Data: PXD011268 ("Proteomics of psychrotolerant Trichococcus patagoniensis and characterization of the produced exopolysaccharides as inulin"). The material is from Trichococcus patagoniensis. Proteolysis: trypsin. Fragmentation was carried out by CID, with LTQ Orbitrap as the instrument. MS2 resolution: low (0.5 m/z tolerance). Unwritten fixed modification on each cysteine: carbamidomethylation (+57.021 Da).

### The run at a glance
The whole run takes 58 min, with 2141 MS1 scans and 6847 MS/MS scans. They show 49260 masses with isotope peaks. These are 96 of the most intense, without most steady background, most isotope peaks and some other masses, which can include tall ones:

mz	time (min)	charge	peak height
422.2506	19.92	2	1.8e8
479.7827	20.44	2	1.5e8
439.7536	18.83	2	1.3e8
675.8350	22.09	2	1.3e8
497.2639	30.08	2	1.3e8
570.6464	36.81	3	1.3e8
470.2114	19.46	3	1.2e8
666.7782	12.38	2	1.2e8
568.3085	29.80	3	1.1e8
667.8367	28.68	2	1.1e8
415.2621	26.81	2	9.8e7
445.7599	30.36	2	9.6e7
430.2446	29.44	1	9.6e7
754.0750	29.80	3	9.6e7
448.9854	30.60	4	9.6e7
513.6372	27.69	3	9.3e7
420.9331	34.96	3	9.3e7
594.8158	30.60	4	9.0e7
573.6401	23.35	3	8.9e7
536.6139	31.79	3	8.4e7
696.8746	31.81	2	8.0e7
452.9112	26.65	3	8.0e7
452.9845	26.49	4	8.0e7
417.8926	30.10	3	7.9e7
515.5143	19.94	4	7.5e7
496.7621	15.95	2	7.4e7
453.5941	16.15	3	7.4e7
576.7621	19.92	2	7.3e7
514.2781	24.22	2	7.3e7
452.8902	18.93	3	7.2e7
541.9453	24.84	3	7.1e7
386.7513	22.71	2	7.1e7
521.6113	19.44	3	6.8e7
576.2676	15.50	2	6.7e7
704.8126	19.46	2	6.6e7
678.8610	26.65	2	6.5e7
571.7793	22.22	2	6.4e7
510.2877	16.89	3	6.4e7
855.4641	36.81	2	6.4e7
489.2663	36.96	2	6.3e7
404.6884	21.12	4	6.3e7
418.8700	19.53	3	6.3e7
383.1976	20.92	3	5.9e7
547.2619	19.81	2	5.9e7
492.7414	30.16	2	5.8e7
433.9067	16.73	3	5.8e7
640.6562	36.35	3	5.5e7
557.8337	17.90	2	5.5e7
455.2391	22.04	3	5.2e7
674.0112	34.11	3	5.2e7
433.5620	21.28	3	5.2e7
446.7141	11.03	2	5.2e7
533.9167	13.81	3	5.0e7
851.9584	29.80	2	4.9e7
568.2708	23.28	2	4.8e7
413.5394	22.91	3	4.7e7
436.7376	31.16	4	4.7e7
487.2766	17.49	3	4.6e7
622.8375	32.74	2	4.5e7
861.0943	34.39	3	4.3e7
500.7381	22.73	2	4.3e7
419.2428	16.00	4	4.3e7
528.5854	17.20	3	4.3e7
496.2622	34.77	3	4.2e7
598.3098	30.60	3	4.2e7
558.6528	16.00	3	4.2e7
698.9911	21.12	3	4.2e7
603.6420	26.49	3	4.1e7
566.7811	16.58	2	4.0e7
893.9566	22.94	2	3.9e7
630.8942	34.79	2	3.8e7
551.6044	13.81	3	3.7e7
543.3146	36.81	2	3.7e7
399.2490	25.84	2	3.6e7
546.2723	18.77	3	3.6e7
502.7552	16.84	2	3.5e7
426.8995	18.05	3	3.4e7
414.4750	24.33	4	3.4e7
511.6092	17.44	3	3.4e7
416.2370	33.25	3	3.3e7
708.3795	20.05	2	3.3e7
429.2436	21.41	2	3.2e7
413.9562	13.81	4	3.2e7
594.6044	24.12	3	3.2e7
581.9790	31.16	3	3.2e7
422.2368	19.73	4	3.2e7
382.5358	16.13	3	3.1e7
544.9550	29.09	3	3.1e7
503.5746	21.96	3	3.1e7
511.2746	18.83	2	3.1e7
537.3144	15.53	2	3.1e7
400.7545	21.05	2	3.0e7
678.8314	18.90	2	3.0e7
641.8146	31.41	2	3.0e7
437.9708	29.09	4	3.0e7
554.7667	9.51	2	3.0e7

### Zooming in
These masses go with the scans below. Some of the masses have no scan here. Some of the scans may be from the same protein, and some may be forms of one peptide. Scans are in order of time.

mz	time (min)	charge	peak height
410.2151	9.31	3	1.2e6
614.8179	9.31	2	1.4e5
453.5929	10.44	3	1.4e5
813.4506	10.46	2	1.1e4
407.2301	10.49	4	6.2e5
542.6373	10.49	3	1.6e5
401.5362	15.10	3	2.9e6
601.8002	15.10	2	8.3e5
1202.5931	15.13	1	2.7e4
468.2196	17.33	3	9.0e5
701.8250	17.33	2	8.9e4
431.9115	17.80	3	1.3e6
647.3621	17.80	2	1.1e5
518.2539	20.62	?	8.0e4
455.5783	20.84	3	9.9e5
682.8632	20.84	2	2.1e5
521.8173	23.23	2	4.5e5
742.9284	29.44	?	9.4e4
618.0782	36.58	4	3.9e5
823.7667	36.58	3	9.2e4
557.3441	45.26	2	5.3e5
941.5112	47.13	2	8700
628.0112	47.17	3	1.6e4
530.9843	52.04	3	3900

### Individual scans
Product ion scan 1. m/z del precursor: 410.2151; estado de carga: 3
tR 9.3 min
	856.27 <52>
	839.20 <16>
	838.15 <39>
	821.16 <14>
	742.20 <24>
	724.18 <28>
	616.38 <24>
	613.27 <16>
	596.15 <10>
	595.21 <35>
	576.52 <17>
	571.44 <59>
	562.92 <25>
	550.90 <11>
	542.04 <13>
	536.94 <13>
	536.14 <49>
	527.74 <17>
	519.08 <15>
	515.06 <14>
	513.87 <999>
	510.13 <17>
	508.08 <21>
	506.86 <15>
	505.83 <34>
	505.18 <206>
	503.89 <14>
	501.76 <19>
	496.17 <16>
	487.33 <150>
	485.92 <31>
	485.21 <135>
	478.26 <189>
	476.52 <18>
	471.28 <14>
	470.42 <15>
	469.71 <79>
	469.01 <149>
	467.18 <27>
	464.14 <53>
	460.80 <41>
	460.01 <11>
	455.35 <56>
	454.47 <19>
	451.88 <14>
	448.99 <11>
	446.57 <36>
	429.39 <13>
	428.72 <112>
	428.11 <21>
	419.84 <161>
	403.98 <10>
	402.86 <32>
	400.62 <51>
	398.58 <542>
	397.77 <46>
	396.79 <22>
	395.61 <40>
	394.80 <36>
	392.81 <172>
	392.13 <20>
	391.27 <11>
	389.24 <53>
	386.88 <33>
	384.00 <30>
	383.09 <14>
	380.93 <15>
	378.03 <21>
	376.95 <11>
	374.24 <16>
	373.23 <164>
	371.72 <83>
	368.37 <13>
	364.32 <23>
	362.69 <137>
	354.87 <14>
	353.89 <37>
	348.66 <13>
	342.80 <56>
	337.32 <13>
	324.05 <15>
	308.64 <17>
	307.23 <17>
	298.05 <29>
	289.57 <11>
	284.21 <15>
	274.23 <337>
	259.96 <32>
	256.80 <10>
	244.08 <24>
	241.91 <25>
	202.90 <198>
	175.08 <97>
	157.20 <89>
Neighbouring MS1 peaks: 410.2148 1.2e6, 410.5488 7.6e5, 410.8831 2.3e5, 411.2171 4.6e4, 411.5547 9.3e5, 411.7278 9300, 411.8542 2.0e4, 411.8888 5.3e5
Annotation: 175.08: y1+ +R, 274.23: y2+ +V, 373.23: y3+ +V, 487.33: y4+ +N, 616.38: y5+ +E, 513.87: y9++, 571.44: y10++ +D, 202.90: b2+ +SD, 259.96: b3+ +G, 742.20: b7+, 371.72: b7++, 856.27: b8+ +N, 428.72: b8++, 478.26: b9++ +V, 157.20: y1-H2O+, 362.69: b7-H2O++, 419.84: b8-H2O++, 485.21: b5+ or y8++, 505.18: y9-H2O++ or y9-NH3++, 374.24: y3+ M+1
Best candidate: SDGPKQENVVR (almost certain, 99%)
From: Methionine synthase (C8U37_12421, A0A2T5IBA8)

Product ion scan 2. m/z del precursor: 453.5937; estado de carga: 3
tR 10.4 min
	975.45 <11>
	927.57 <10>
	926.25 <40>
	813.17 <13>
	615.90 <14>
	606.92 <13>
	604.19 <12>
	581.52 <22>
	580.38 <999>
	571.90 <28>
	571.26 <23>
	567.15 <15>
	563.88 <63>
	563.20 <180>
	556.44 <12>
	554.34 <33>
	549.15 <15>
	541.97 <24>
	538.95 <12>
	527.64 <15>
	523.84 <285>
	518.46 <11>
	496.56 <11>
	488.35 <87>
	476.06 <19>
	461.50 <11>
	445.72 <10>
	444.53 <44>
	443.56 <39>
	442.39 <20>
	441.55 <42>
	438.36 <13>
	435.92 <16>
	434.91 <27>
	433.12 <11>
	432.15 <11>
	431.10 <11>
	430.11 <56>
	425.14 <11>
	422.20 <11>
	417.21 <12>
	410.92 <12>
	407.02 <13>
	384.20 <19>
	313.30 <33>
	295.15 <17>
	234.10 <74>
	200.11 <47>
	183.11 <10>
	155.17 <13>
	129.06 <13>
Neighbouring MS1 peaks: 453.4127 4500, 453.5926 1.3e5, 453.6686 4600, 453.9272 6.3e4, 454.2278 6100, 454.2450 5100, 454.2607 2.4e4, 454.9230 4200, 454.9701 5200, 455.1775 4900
Annotation: 234.10: y2+ +SK, 488.35: y9++, 523.84: y10++ +A, 580.38: y11++ +L, 430.11: y12+++ +K, 200.11: b2+ +AK, 313.30: b3+ +L, 563.20: b11++, 571.26: y11-H2O++, 554.34: b11-H2O++
Best candidate: AKLAAGNEKLESK (almost certain, 99%)
From: Methionine synthase (C8U37_12421, A0A2T5IBA8)

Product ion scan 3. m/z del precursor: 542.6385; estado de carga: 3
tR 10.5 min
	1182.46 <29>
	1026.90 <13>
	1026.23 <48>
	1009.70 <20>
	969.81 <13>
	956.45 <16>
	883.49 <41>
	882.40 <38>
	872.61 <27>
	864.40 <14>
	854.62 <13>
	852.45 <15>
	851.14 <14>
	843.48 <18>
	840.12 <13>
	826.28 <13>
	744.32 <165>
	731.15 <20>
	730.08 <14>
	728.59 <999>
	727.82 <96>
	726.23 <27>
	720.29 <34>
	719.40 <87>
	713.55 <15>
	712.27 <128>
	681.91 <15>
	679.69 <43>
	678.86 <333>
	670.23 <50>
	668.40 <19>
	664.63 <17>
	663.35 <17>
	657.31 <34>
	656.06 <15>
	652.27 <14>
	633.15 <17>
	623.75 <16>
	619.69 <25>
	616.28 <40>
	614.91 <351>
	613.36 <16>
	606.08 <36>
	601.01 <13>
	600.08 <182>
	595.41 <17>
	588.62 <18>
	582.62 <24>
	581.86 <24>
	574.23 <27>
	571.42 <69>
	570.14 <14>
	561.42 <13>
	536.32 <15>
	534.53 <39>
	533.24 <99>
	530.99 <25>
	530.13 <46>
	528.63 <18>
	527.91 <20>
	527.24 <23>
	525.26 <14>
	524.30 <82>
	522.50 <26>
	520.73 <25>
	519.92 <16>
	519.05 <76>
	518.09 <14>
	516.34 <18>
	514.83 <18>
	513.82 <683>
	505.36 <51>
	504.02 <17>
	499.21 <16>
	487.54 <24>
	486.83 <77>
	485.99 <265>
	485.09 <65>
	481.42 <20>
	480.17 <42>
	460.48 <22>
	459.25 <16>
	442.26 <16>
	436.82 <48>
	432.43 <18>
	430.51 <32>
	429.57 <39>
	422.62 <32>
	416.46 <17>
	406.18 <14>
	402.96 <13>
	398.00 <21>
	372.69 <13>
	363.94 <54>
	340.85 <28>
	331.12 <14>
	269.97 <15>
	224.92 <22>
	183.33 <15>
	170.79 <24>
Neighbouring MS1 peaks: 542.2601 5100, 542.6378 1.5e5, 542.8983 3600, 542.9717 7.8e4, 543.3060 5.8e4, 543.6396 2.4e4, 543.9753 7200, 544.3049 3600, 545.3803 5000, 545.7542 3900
Against scan 1, this peptide measures about 397.27 Da heavier. Recurring here: that scan's y5+ and y9++. Shifted by that mass: that scan's b2+ to 600.08 (b6+ here), b3+ to 657.31 (b7+ here).
Annotation: 616.28: y5+, 744.32: y6+ +Q, 436.82: y7++ +K, 1026.23: y9+ +GP, 513.82: y9++, 614.91: y11++ +SD, 678.86: y12++ +K, 728.59: y13++ +V, 485.99: y13+++, 170.79: b2+ +AV, 398.00: b4+ +VK, 600.08: b6+ +SD, 657.31: b7+ +G, 882.40: b9+ +PK, 719.40: y13-H2O++, 601.01: b6+ M+1
Best candidate: AVVKSDGPKQENVVR (almost certain, 99%)
From: Methionine synthase (C8U37_12421, A0A2T5IBA8)

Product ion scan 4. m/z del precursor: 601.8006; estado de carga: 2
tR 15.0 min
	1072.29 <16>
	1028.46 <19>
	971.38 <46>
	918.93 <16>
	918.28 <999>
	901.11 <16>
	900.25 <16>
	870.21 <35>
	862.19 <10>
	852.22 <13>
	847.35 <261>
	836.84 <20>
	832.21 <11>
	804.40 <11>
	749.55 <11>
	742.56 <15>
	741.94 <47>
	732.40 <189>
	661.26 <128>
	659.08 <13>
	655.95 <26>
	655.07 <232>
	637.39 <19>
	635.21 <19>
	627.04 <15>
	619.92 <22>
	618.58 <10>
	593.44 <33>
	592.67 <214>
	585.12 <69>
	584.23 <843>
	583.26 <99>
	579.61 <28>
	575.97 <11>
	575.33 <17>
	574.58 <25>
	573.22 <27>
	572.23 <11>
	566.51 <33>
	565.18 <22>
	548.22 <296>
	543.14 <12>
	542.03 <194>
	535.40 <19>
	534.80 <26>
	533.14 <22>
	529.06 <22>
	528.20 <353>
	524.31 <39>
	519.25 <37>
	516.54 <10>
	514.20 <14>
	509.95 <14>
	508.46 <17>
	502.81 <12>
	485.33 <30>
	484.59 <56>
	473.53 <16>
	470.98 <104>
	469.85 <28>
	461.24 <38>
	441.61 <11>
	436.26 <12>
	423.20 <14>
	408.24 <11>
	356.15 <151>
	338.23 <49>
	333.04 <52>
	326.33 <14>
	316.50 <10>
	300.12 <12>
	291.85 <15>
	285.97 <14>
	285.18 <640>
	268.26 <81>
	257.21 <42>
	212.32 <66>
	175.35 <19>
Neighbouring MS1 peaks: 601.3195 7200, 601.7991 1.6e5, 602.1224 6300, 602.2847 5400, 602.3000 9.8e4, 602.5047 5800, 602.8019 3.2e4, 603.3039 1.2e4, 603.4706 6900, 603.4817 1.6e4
Annotation: 333.04: y3+ +TGR, 461.24: y4+ +Q, 548.22: y5+ +S, 661.26: y6+ +I, 732.40: y7+ +A, 847.35: y8+ +D, 918.28: y9+ +A, 528.20: y10++ +H, 285.18: b2+ +FH, 356.15: b3+ +A, 470.98: b4+ +D, 542.03: b5+ +A, 655.07: b6+ +I, 870.21: b8+ +SQ, 971.38: b9+ +T, 338.23: b3-H2O+, 524.31: b5-H2O+, 257.21: a2+, 592.67: prec-H2O++, 543.14: b5+ M+1, 655.95: b6+ M+1
Best candidate: FHADAISQTGR (almost certain, 99%)
From: DNA gyrase subunit A (gyrA, A0A2T5IIJ2)

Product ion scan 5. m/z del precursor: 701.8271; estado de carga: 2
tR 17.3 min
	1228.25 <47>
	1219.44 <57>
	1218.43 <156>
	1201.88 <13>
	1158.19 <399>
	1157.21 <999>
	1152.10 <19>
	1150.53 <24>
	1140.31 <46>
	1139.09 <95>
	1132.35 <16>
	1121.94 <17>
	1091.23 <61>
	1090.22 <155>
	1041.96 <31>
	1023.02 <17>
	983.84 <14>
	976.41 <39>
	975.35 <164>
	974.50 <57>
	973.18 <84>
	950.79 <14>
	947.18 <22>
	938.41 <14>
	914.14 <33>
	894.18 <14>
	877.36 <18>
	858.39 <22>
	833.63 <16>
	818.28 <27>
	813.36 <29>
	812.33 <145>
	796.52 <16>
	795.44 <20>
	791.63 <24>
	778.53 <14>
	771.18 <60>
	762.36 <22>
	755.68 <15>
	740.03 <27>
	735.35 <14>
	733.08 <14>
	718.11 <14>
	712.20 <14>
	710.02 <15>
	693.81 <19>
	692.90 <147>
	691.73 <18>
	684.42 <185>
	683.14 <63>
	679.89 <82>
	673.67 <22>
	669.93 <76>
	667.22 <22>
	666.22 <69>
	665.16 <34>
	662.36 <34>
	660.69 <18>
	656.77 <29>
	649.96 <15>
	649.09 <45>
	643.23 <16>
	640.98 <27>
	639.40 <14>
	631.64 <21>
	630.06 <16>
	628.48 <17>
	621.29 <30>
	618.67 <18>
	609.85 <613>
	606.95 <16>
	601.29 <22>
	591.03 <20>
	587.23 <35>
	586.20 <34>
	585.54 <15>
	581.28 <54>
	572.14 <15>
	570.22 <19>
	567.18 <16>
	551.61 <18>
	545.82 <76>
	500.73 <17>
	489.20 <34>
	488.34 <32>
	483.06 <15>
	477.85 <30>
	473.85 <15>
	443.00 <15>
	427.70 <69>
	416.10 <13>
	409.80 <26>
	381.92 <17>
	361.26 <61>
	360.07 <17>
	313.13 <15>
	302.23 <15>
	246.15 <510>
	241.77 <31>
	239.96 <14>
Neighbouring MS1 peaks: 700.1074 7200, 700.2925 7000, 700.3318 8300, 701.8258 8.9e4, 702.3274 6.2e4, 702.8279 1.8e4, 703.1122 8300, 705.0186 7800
Annotation: 246.15: y2+ +AR, 361.26: y3+ +D, 489.20: y4+ +K, 649.09: y5+ +C, 812.33: y6+ +Y, 975.35: y7+ +Y, 488.34: y7++, 1090.22: y8+ +D, 545.82: y8++, 581.28: y9++ +A, 1218.43: y10+ +G, 609.85: y10++, 666.22: y11++ +I, 591.03: b6+, 914.14: b8+ +YC, 1157.21: b10+ +KD, 1228.25: b11+ +A, 692.90: prec-H2O++, 649.96: y5+ M+1, 813.36: y6+ M+1, 976.41: y7+ M+1, 1091.23: y8+ M+1, 1158.19: b10+ M+1, 1219.44: y10+ M+1
Best candidate: AIGADYYCKDAR (almost certain, 99%)
From: Methionine synthase (C8U37_12421, A0A2T5IBA8)

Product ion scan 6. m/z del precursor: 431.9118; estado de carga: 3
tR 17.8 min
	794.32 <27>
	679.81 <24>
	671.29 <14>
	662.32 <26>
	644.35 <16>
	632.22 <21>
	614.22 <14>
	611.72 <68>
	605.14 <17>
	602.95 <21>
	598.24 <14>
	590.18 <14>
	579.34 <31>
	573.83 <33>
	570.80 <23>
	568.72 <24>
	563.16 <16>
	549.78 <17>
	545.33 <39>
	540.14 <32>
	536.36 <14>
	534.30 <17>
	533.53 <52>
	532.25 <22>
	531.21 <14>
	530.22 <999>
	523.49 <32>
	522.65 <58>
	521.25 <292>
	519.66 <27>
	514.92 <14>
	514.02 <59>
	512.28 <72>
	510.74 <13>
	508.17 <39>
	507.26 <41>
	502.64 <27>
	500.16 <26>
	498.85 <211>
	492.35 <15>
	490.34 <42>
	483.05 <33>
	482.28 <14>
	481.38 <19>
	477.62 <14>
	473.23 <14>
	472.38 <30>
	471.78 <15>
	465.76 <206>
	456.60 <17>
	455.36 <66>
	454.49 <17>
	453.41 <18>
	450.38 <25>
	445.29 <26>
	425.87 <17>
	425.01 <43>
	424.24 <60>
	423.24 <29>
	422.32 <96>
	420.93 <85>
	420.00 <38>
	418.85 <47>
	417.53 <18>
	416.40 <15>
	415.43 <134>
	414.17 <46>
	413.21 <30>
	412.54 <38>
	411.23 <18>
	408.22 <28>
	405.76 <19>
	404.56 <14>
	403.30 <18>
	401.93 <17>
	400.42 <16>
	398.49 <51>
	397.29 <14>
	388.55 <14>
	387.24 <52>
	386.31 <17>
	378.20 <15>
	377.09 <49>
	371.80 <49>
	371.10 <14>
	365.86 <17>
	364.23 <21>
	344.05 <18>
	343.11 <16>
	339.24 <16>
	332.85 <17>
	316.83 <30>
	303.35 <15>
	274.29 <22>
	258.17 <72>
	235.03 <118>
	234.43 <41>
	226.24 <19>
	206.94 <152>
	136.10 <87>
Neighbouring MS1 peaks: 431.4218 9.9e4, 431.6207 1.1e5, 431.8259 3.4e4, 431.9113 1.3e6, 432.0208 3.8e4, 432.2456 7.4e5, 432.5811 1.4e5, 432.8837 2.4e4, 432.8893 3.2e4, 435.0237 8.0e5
Annotation: 274.29: y2+ +VR, 387.24: y3+ +I, 415.43: y8++, 465.76: y9++ +T, 530.22: y10++ +E, 235.03: b2+ +AY, 364.23: b3+ +E, 794.32: b8+, 521.25: y10-H2O++, 206.94: a2+, 136.10: imm(Y)
Best candidate: AYETGKGSIIVR (almost certain, 99%)
From: DNA gyrase subunit A (gyrA, A0A2T5IIJ2)

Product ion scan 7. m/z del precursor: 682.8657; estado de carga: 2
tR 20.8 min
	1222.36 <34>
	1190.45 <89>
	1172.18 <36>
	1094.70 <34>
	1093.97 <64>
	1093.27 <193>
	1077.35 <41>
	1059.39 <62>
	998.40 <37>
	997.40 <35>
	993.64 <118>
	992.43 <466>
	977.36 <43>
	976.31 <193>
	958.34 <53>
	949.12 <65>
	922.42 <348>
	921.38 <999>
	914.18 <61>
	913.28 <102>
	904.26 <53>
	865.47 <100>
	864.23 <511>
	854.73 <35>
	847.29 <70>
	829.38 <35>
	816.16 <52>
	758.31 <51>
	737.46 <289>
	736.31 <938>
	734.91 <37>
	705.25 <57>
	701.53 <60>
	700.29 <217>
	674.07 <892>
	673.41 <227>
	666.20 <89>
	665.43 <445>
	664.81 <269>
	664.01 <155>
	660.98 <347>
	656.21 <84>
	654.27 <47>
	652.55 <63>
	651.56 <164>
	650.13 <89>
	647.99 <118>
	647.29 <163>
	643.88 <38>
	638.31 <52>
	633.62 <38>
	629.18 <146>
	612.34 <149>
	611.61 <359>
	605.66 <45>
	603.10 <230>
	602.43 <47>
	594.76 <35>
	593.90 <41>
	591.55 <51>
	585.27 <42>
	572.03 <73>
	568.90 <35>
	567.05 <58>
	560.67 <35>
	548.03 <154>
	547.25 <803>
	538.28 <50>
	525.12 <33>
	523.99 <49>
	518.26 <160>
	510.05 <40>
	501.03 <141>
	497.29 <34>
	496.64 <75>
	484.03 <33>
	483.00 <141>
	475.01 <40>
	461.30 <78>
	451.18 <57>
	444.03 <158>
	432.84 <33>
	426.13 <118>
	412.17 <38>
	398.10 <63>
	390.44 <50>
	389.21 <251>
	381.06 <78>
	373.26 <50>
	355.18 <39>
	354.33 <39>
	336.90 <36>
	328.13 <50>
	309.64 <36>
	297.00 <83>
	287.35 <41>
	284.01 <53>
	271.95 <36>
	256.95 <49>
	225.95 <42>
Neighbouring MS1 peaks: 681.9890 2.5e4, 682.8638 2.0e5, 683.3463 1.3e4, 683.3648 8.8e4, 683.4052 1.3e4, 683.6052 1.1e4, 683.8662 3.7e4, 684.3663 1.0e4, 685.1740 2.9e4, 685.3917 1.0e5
Annotation: 389.21: y3+ +TIR, 518.26: y4+ +E, 665.43: y5+ +F, 736.31: y6+ +A, 864.23: y7+ +K, 921.38: y8+ +G, 992.43: y9+ +A, 1093.27: y10+ +T, 547.25: y10++, 611.61: y11++ +E, 271.95: b3+ +AAE, 373.26: b4+ +T, 444.03: b5+ +A, 501.03: b6+ +G, 629.18: b7+ +K, 700.29: b8+ +A, 976.31: b10+ +FE, 1077.35: b11+ +T, 1190.45: b12+ +I, 426.13: b5-H2O+, 483.00: b6-H2O+, 829.38: b9-H2O+, 958.34: b10-H2O+, 1059.39: b11-H2O+, 647.29: y12++ or y5-H2O+, 674.07: prec-H2O++, 484.03: b6-H2O+ M+1, 737.46: y6+ M+1, 922.42: y8+ M+1, 977.36: b10+ M+1
Best candidate: AAETAGKAFETIR (almost certain, 99%)
From: Methionine synthase (C8U37_12421, A0A2T5IBA8)

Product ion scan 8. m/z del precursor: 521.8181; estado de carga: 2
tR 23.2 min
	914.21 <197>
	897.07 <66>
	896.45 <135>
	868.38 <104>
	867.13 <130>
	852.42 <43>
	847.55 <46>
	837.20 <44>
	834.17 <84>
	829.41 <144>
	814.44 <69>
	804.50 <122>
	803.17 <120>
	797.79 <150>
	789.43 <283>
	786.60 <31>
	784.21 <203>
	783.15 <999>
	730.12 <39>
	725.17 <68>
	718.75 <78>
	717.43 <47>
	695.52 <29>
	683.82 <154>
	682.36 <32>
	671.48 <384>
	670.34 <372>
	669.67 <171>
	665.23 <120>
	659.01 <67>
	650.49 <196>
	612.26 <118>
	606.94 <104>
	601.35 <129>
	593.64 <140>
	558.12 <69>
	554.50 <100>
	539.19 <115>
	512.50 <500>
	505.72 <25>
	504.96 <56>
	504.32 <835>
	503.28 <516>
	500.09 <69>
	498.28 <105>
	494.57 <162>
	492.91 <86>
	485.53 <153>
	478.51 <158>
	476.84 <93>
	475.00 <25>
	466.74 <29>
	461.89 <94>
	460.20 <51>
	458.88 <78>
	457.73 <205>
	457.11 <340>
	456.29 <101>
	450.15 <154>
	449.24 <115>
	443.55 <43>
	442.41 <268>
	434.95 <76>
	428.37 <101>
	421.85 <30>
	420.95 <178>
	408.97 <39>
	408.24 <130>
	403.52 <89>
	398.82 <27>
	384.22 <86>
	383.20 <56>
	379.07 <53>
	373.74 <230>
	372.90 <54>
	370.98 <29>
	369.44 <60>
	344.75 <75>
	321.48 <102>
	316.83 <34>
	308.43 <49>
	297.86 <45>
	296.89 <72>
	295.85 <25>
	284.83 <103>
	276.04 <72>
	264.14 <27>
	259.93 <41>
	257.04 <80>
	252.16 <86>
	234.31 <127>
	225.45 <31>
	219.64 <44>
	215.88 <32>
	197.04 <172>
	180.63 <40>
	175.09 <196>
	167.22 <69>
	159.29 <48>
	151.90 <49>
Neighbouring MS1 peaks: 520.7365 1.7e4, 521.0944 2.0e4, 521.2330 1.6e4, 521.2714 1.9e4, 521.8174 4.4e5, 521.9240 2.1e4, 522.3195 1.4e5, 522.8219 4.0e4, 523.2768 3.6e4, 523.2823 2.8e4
Annotation: 601.35: y5+, 829.41: y7+ +VE, 442.41: b4+, 670.34: b6+ +VE, 783.15: b7+ +I, 896.45: b8+ +L, 197.04: b2-NH3+, 512.50: prec-H2O++, 443.55: b4+ M+1, 784.21: b7+ M+1
Best candidate: GRVEVEILK (highly likely, 95%)
From: DNA gyrase subunit A (gyrA, A0A2T5IIJ2)

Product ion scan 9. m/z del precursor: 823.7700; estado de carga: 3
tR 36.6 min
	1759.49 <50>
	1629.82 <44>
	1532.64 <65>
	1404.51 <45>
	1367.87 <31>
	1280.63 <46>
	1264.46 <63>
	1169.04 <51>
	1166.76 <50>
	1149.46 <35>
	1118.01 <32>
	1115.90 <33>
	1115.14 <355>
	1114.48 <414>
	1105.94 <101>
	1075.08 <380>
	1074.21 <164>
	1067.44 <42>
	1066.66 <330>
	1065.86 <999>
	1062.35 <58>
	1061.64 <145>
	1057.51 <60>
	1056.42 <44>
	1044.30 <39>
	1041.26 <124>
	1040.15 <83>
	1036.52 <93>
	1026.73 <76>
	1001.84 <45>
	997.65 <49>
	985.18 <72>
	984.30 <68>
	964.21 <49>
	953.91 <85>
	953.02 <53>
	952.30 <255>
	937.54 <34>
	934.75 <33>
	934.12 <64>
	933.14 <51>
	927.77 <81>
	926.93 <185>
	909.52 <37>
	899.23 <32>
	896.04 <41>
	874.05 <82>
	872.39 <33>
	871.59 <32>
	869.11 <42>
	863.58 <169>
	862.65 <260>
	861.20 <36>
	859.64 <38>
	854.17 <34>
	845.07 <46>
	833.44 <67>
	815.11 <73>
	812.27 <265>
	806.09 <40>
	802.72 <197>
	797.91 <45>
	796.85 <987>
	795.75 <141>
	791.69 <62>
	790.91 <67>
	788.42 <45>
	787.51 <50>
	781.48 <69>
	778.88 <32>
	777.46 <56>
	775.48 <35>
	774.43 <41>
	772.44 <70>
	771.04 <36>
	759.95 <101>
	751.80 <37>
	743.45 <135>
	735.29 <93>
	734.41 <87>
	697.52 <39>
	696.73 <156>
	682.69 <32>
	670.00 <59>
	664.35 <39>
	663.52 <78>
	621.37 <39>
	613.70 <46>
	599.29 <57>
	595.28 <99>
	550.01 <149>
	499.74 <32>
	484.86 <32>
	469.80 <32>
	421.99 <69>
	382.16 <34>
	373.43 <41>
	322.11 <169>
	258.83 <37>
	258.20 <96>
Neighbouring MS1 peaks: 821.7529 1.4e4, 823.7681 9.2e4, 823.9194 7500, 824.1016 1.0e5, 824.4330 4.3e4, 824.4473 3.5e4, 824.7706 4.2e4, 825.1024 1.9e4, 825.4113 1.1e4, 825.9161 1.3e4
Annotation: 322.11: y2+ +M(+15.99)R, 550.01: y4+ +LD, 663.52: y5+ +I, 734.41: y6+ +A, 862.65: y7+ +Q, 1061.64: y9+ +QA, 595.28: y10++ +K, 926.93: y16++, 1041.26: y18++ +ID, 1114.48: y19++ +F, 743.45: y19+++, 1280.63: b11+, 599.29: b5-H2O+, 1065.86: b19-H2O++, 696.73: y12++ or b12-NH3++, 759.95: b13-H2O++ or b20-H2O+++, 1105.94: y19-H2O++ or y19-NH3++, 664.35: y5+ M+1, 863.58: y7+ M+1
Best candidate: QIFIDKYGLSDKQAQAILDM(+15.99)R (almost certain, 99%)
From: DNA gyrase subunit A (gyrA, A0A2T5IIJ2)

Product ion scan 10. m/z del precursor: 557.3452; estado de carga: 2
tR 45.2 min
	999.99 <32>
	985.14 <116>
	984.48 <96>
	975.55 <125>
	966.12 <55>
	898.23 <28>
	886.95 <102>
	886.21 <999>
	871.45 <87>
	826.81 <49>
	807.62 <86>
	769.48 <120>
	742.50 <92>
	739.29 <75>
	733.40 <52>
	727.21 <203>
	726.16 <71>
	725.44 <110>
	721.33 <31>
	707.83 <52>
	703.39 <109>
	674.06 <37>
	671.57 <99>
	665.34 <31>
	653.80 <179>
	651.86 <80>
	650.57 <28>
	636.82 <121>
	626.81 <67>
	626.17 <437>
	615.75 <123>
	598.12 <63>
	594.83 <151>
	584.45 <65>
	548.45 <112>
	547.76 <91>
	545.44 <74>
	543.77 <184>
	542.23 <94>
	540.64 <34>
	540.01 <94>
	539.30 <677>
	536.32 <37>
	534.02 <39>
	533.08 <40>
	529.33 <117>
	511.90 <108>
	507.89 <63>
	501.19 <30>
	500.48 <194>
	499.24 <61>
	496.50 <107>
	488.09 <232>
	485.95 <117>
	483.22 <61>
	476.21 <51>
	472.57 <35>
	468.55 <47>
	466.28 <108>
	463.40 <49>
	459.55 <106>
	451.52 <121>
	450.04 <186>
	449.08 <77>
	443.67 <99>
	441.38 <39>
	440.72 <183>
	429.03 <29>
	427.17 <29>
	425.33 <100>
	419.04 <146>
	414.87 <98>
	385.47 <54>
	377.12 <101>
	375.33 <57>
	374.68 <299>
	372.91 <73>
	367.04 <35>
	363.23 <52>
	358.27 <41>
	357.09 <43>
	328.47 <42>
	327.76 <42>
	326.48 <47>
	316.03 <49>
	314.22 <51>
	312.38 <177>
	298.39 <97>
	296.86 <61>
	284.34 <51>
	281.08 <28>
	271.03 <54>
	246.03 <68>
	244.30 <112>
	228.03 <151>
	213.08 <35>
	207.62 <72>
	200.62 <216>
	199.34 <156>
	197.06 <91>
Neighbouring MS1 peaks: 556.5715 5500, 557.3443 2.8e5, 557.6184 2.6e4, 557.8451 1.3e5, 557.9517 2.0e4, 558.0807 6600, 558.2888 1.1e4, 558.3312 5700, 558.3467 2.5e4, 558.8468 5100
Annotation: 529.33: y4+, 626.17: y5+ +P, 739.29: y6+ +L, 886.21: y7+ +F, 443.67: y7++, 228.03: b2+ +NI, 488.09: b4+ +FL, 271.03: y2-NH3+, 357.09: b3-H2O+, 548.45: prec-H2O++
Best candidate: NIFLPQLIR (almost certain, 98%)
From: Methionine synthase (C8U37_12421, A0A2T5IBA8)

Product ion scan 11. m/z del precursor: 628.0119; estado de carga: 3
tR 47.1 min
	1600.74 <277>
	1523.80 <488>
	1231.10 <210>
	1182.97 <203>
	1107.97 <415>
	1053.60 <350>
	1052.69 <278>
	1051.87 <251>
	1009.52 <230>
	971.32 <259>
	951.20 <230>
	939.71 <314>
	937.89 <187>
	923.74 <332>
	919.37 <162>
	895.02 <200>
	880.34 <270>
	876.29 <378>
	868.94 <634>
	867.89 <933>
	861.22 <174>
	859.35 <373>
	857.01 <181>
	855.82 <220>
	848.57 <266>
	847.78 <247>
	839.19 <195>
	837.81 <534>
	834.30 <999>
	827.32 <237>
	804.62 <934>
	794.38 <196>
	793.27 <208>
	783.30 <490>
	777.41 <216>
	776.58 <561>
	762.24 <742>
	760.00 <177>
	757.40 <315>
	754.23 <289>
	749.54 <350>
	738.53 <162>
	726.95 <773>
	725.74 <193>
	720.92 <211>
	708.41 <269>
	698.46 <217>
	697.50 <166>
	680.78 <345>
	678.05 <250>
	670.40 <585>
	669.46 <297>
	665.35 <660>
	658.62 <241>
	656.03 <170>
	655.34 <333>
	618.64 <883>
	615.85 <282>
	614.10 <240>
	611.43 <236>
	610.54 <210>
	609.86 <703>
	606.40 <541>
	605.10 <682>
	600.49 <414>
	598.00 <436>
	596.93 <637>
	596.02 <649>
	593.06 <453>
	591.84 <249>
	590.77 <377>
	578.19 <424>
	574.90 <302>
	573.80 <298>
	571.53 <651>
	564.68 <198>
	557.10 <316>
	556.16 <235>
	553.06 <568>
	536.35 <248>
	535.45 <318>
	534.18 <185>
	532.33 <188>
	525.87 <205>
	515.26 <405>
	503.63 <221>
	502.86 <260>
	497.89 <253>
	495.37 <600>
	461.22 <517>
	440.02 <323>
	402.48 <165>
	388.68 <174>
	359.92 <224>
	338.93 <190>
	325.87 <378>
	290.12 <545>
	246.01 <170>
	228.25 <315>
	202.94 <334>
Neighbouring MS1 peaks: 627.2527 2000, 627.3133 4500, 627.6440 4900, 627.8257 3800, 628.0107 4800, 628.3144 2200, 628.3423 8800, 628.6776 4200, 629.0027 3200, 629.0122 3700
Annotation: 246.01: y2+ +VK, 578.19: y10++, 665.35: y12++ +SS, 834.30: y15++ +PLQ, 553.06: b5+, 670.40: b12++, 726.95: b13++ +L, 1523.80: b14+ +A, 762.24: b14++
Best candidate: LTPLQSSFGFNM(+15.99)LAIVK (highly likely, 90%)
From: DNA gyrase subunit A (gyrA, A0A2T5IIJ2)

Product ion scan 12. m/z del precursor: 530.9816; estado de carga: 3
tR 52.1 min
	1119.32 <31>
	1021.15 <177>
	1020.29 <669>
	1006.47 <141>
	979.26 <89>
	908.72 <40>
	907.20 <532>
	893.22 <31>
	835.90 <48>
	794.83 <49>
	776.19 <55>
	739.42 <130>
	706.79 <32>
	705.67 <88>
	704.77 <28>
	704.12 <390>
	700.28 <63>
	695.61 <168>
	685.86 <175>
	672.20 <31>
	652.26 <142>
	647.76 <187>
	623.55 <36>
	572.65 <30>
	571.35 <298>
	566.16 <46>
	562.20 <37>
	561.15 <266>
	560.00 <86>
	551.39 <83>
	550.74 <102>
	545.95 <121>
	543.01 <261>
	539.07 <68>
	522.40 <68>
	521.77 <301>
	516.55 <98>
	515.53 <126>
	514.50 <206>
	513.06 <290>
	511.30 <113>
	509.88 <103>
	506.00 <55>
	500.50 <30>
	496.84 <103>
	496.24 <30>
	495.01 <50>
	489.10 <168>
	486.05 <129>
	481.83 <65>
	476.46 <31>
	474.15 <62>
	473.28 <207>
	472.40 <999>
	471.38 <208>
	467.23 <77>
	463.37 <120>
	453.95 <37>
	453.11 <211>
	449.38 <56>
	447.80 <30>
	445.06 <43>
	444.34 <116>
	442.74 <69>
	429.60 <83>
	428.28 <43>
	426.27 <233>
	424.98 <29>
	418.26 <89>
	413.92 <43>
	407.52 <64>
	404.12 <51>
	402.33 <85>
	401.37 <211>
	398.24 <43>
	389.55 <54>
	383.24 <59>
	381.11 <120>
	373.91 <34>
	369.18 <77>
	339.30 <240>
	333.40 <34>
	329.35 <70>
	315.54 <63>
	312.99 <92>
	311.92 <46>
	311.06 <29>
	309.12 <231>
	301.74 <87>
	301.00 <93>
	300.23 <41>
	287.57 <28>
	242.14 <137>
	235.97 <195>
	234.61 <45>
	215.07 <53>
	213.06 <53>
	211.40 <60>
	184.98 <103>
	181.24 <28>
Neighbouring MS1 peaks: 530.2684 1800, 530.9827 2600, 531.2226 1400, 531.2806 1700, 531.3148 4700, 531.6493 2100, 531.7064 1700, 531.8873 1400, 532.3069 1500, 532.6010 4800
Annotation: 401.37: y3+ +ILR, 472.40: y4+ +A, 571.35: y5+ +V, 521.77: y9++, 647.76: y11++ +DH, 704.12: y12++ +L, 739.42: y13++ +A, 184.98: b2+ +IA, 907.20: b8+, 1020.29: b9+ +I, 652.26: b12++ +VAI, 383.24: y3-H2O+, 551.39: b10-H2O++, 473.28: y4+ M+1, 1021.15: b9+ M+1
Best candidate: IALDHIDEIVAILR (almost certain, 99%)
From: DNA gyrase subunit A (gyrA, A0A2T5IIJ2)

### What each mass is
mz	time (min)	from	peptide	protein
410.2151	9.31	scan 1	SDGPKQENVVR	Methionine synthase (A0A2T5IBA8)
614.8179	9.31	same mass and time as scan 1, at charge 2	SDGPKQENVVR	Methionine synthase (A0A2T5IBA8)
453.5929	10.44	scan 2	AKLAAGNEKLESK	Methionine synthase (A0A2T5IBA8)
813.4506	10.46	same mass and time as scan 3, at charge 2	AVVKSDGPKQENVVR	Methionine synthase (A0A2T5IBA8)
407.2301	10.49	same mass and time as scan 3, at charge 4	AVVKSDGPKQENVVR	Methionine synthase (A0A2T5IBA8)
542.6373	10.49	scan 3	AVVKSDGPKQENVVR	Methionine synthase (A0A2T5IBA8)
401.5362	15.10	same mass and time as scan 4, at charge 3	FHADAISQTGR	gyrA
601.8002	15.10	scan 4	FHADAISQTGR	gyrA
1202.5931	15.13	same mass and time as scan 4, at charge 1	FHADAISQTGR	gyrA
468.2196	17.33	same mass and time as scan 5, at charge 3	AIGADYYCKDAR	Methionine synthase (A0A2T5IBA8)
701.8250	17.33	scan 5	AIGADYYCKDAR	Methionine synthase (A0A2T5IBA8)
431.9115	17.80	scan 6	AYETGKGSIIVR	gyrA
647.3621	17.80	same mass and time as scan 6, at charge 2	AYETGKGSIIVR	gyrA
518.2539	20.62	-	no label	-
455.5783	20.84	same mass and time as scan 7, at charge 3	AAETAGKAFETIR	Methionine synthase (A0A2T5IBA8)
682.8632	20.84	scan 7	AAETAGKAFETIR	Methionine synthase (A0A2T5IBA8)
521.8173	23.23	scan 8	GRVEVEILK	gyrA
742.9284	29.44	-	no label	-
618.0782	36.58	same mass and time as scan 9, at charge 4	QIFIDKYGLSDKQAQAILDM(+15.99)R	gyrA
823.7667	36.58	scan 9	QIFIDKYGLSDKQAQAILDM(+15.99)R	gyrA
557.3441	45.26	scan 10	NIFLPQLIR	Methionine synthase (A0A2T5IBA8)
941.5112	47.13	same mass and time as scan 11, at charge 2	LTPLQSSFGFNM(+15.99)LAIVK	gyrA
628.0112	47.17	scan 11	LTPLQSSFGFNM(+15.99)LAIVK	gyrA
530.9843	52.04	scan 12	IALDHIDEIVAILR	gyrA

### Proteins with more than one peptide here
- Scans 1, 2, 3, 5, 7 and 10: 6 peptides of Methionine synthase (C8U37_12421, A0A2T5IBA8). These scans cover residues 573-587, 637-671 and 769-780 of its 793 residues.
- Scans 4, 6, 8, 9, 11 and 12: 6 peptides of DNA gyrase subunit A (gyrA, A0A2T5IIJ2). These scans cover residues 237-257, 327-343, 389-402, 412-432 and 779-789 of its 875 residues.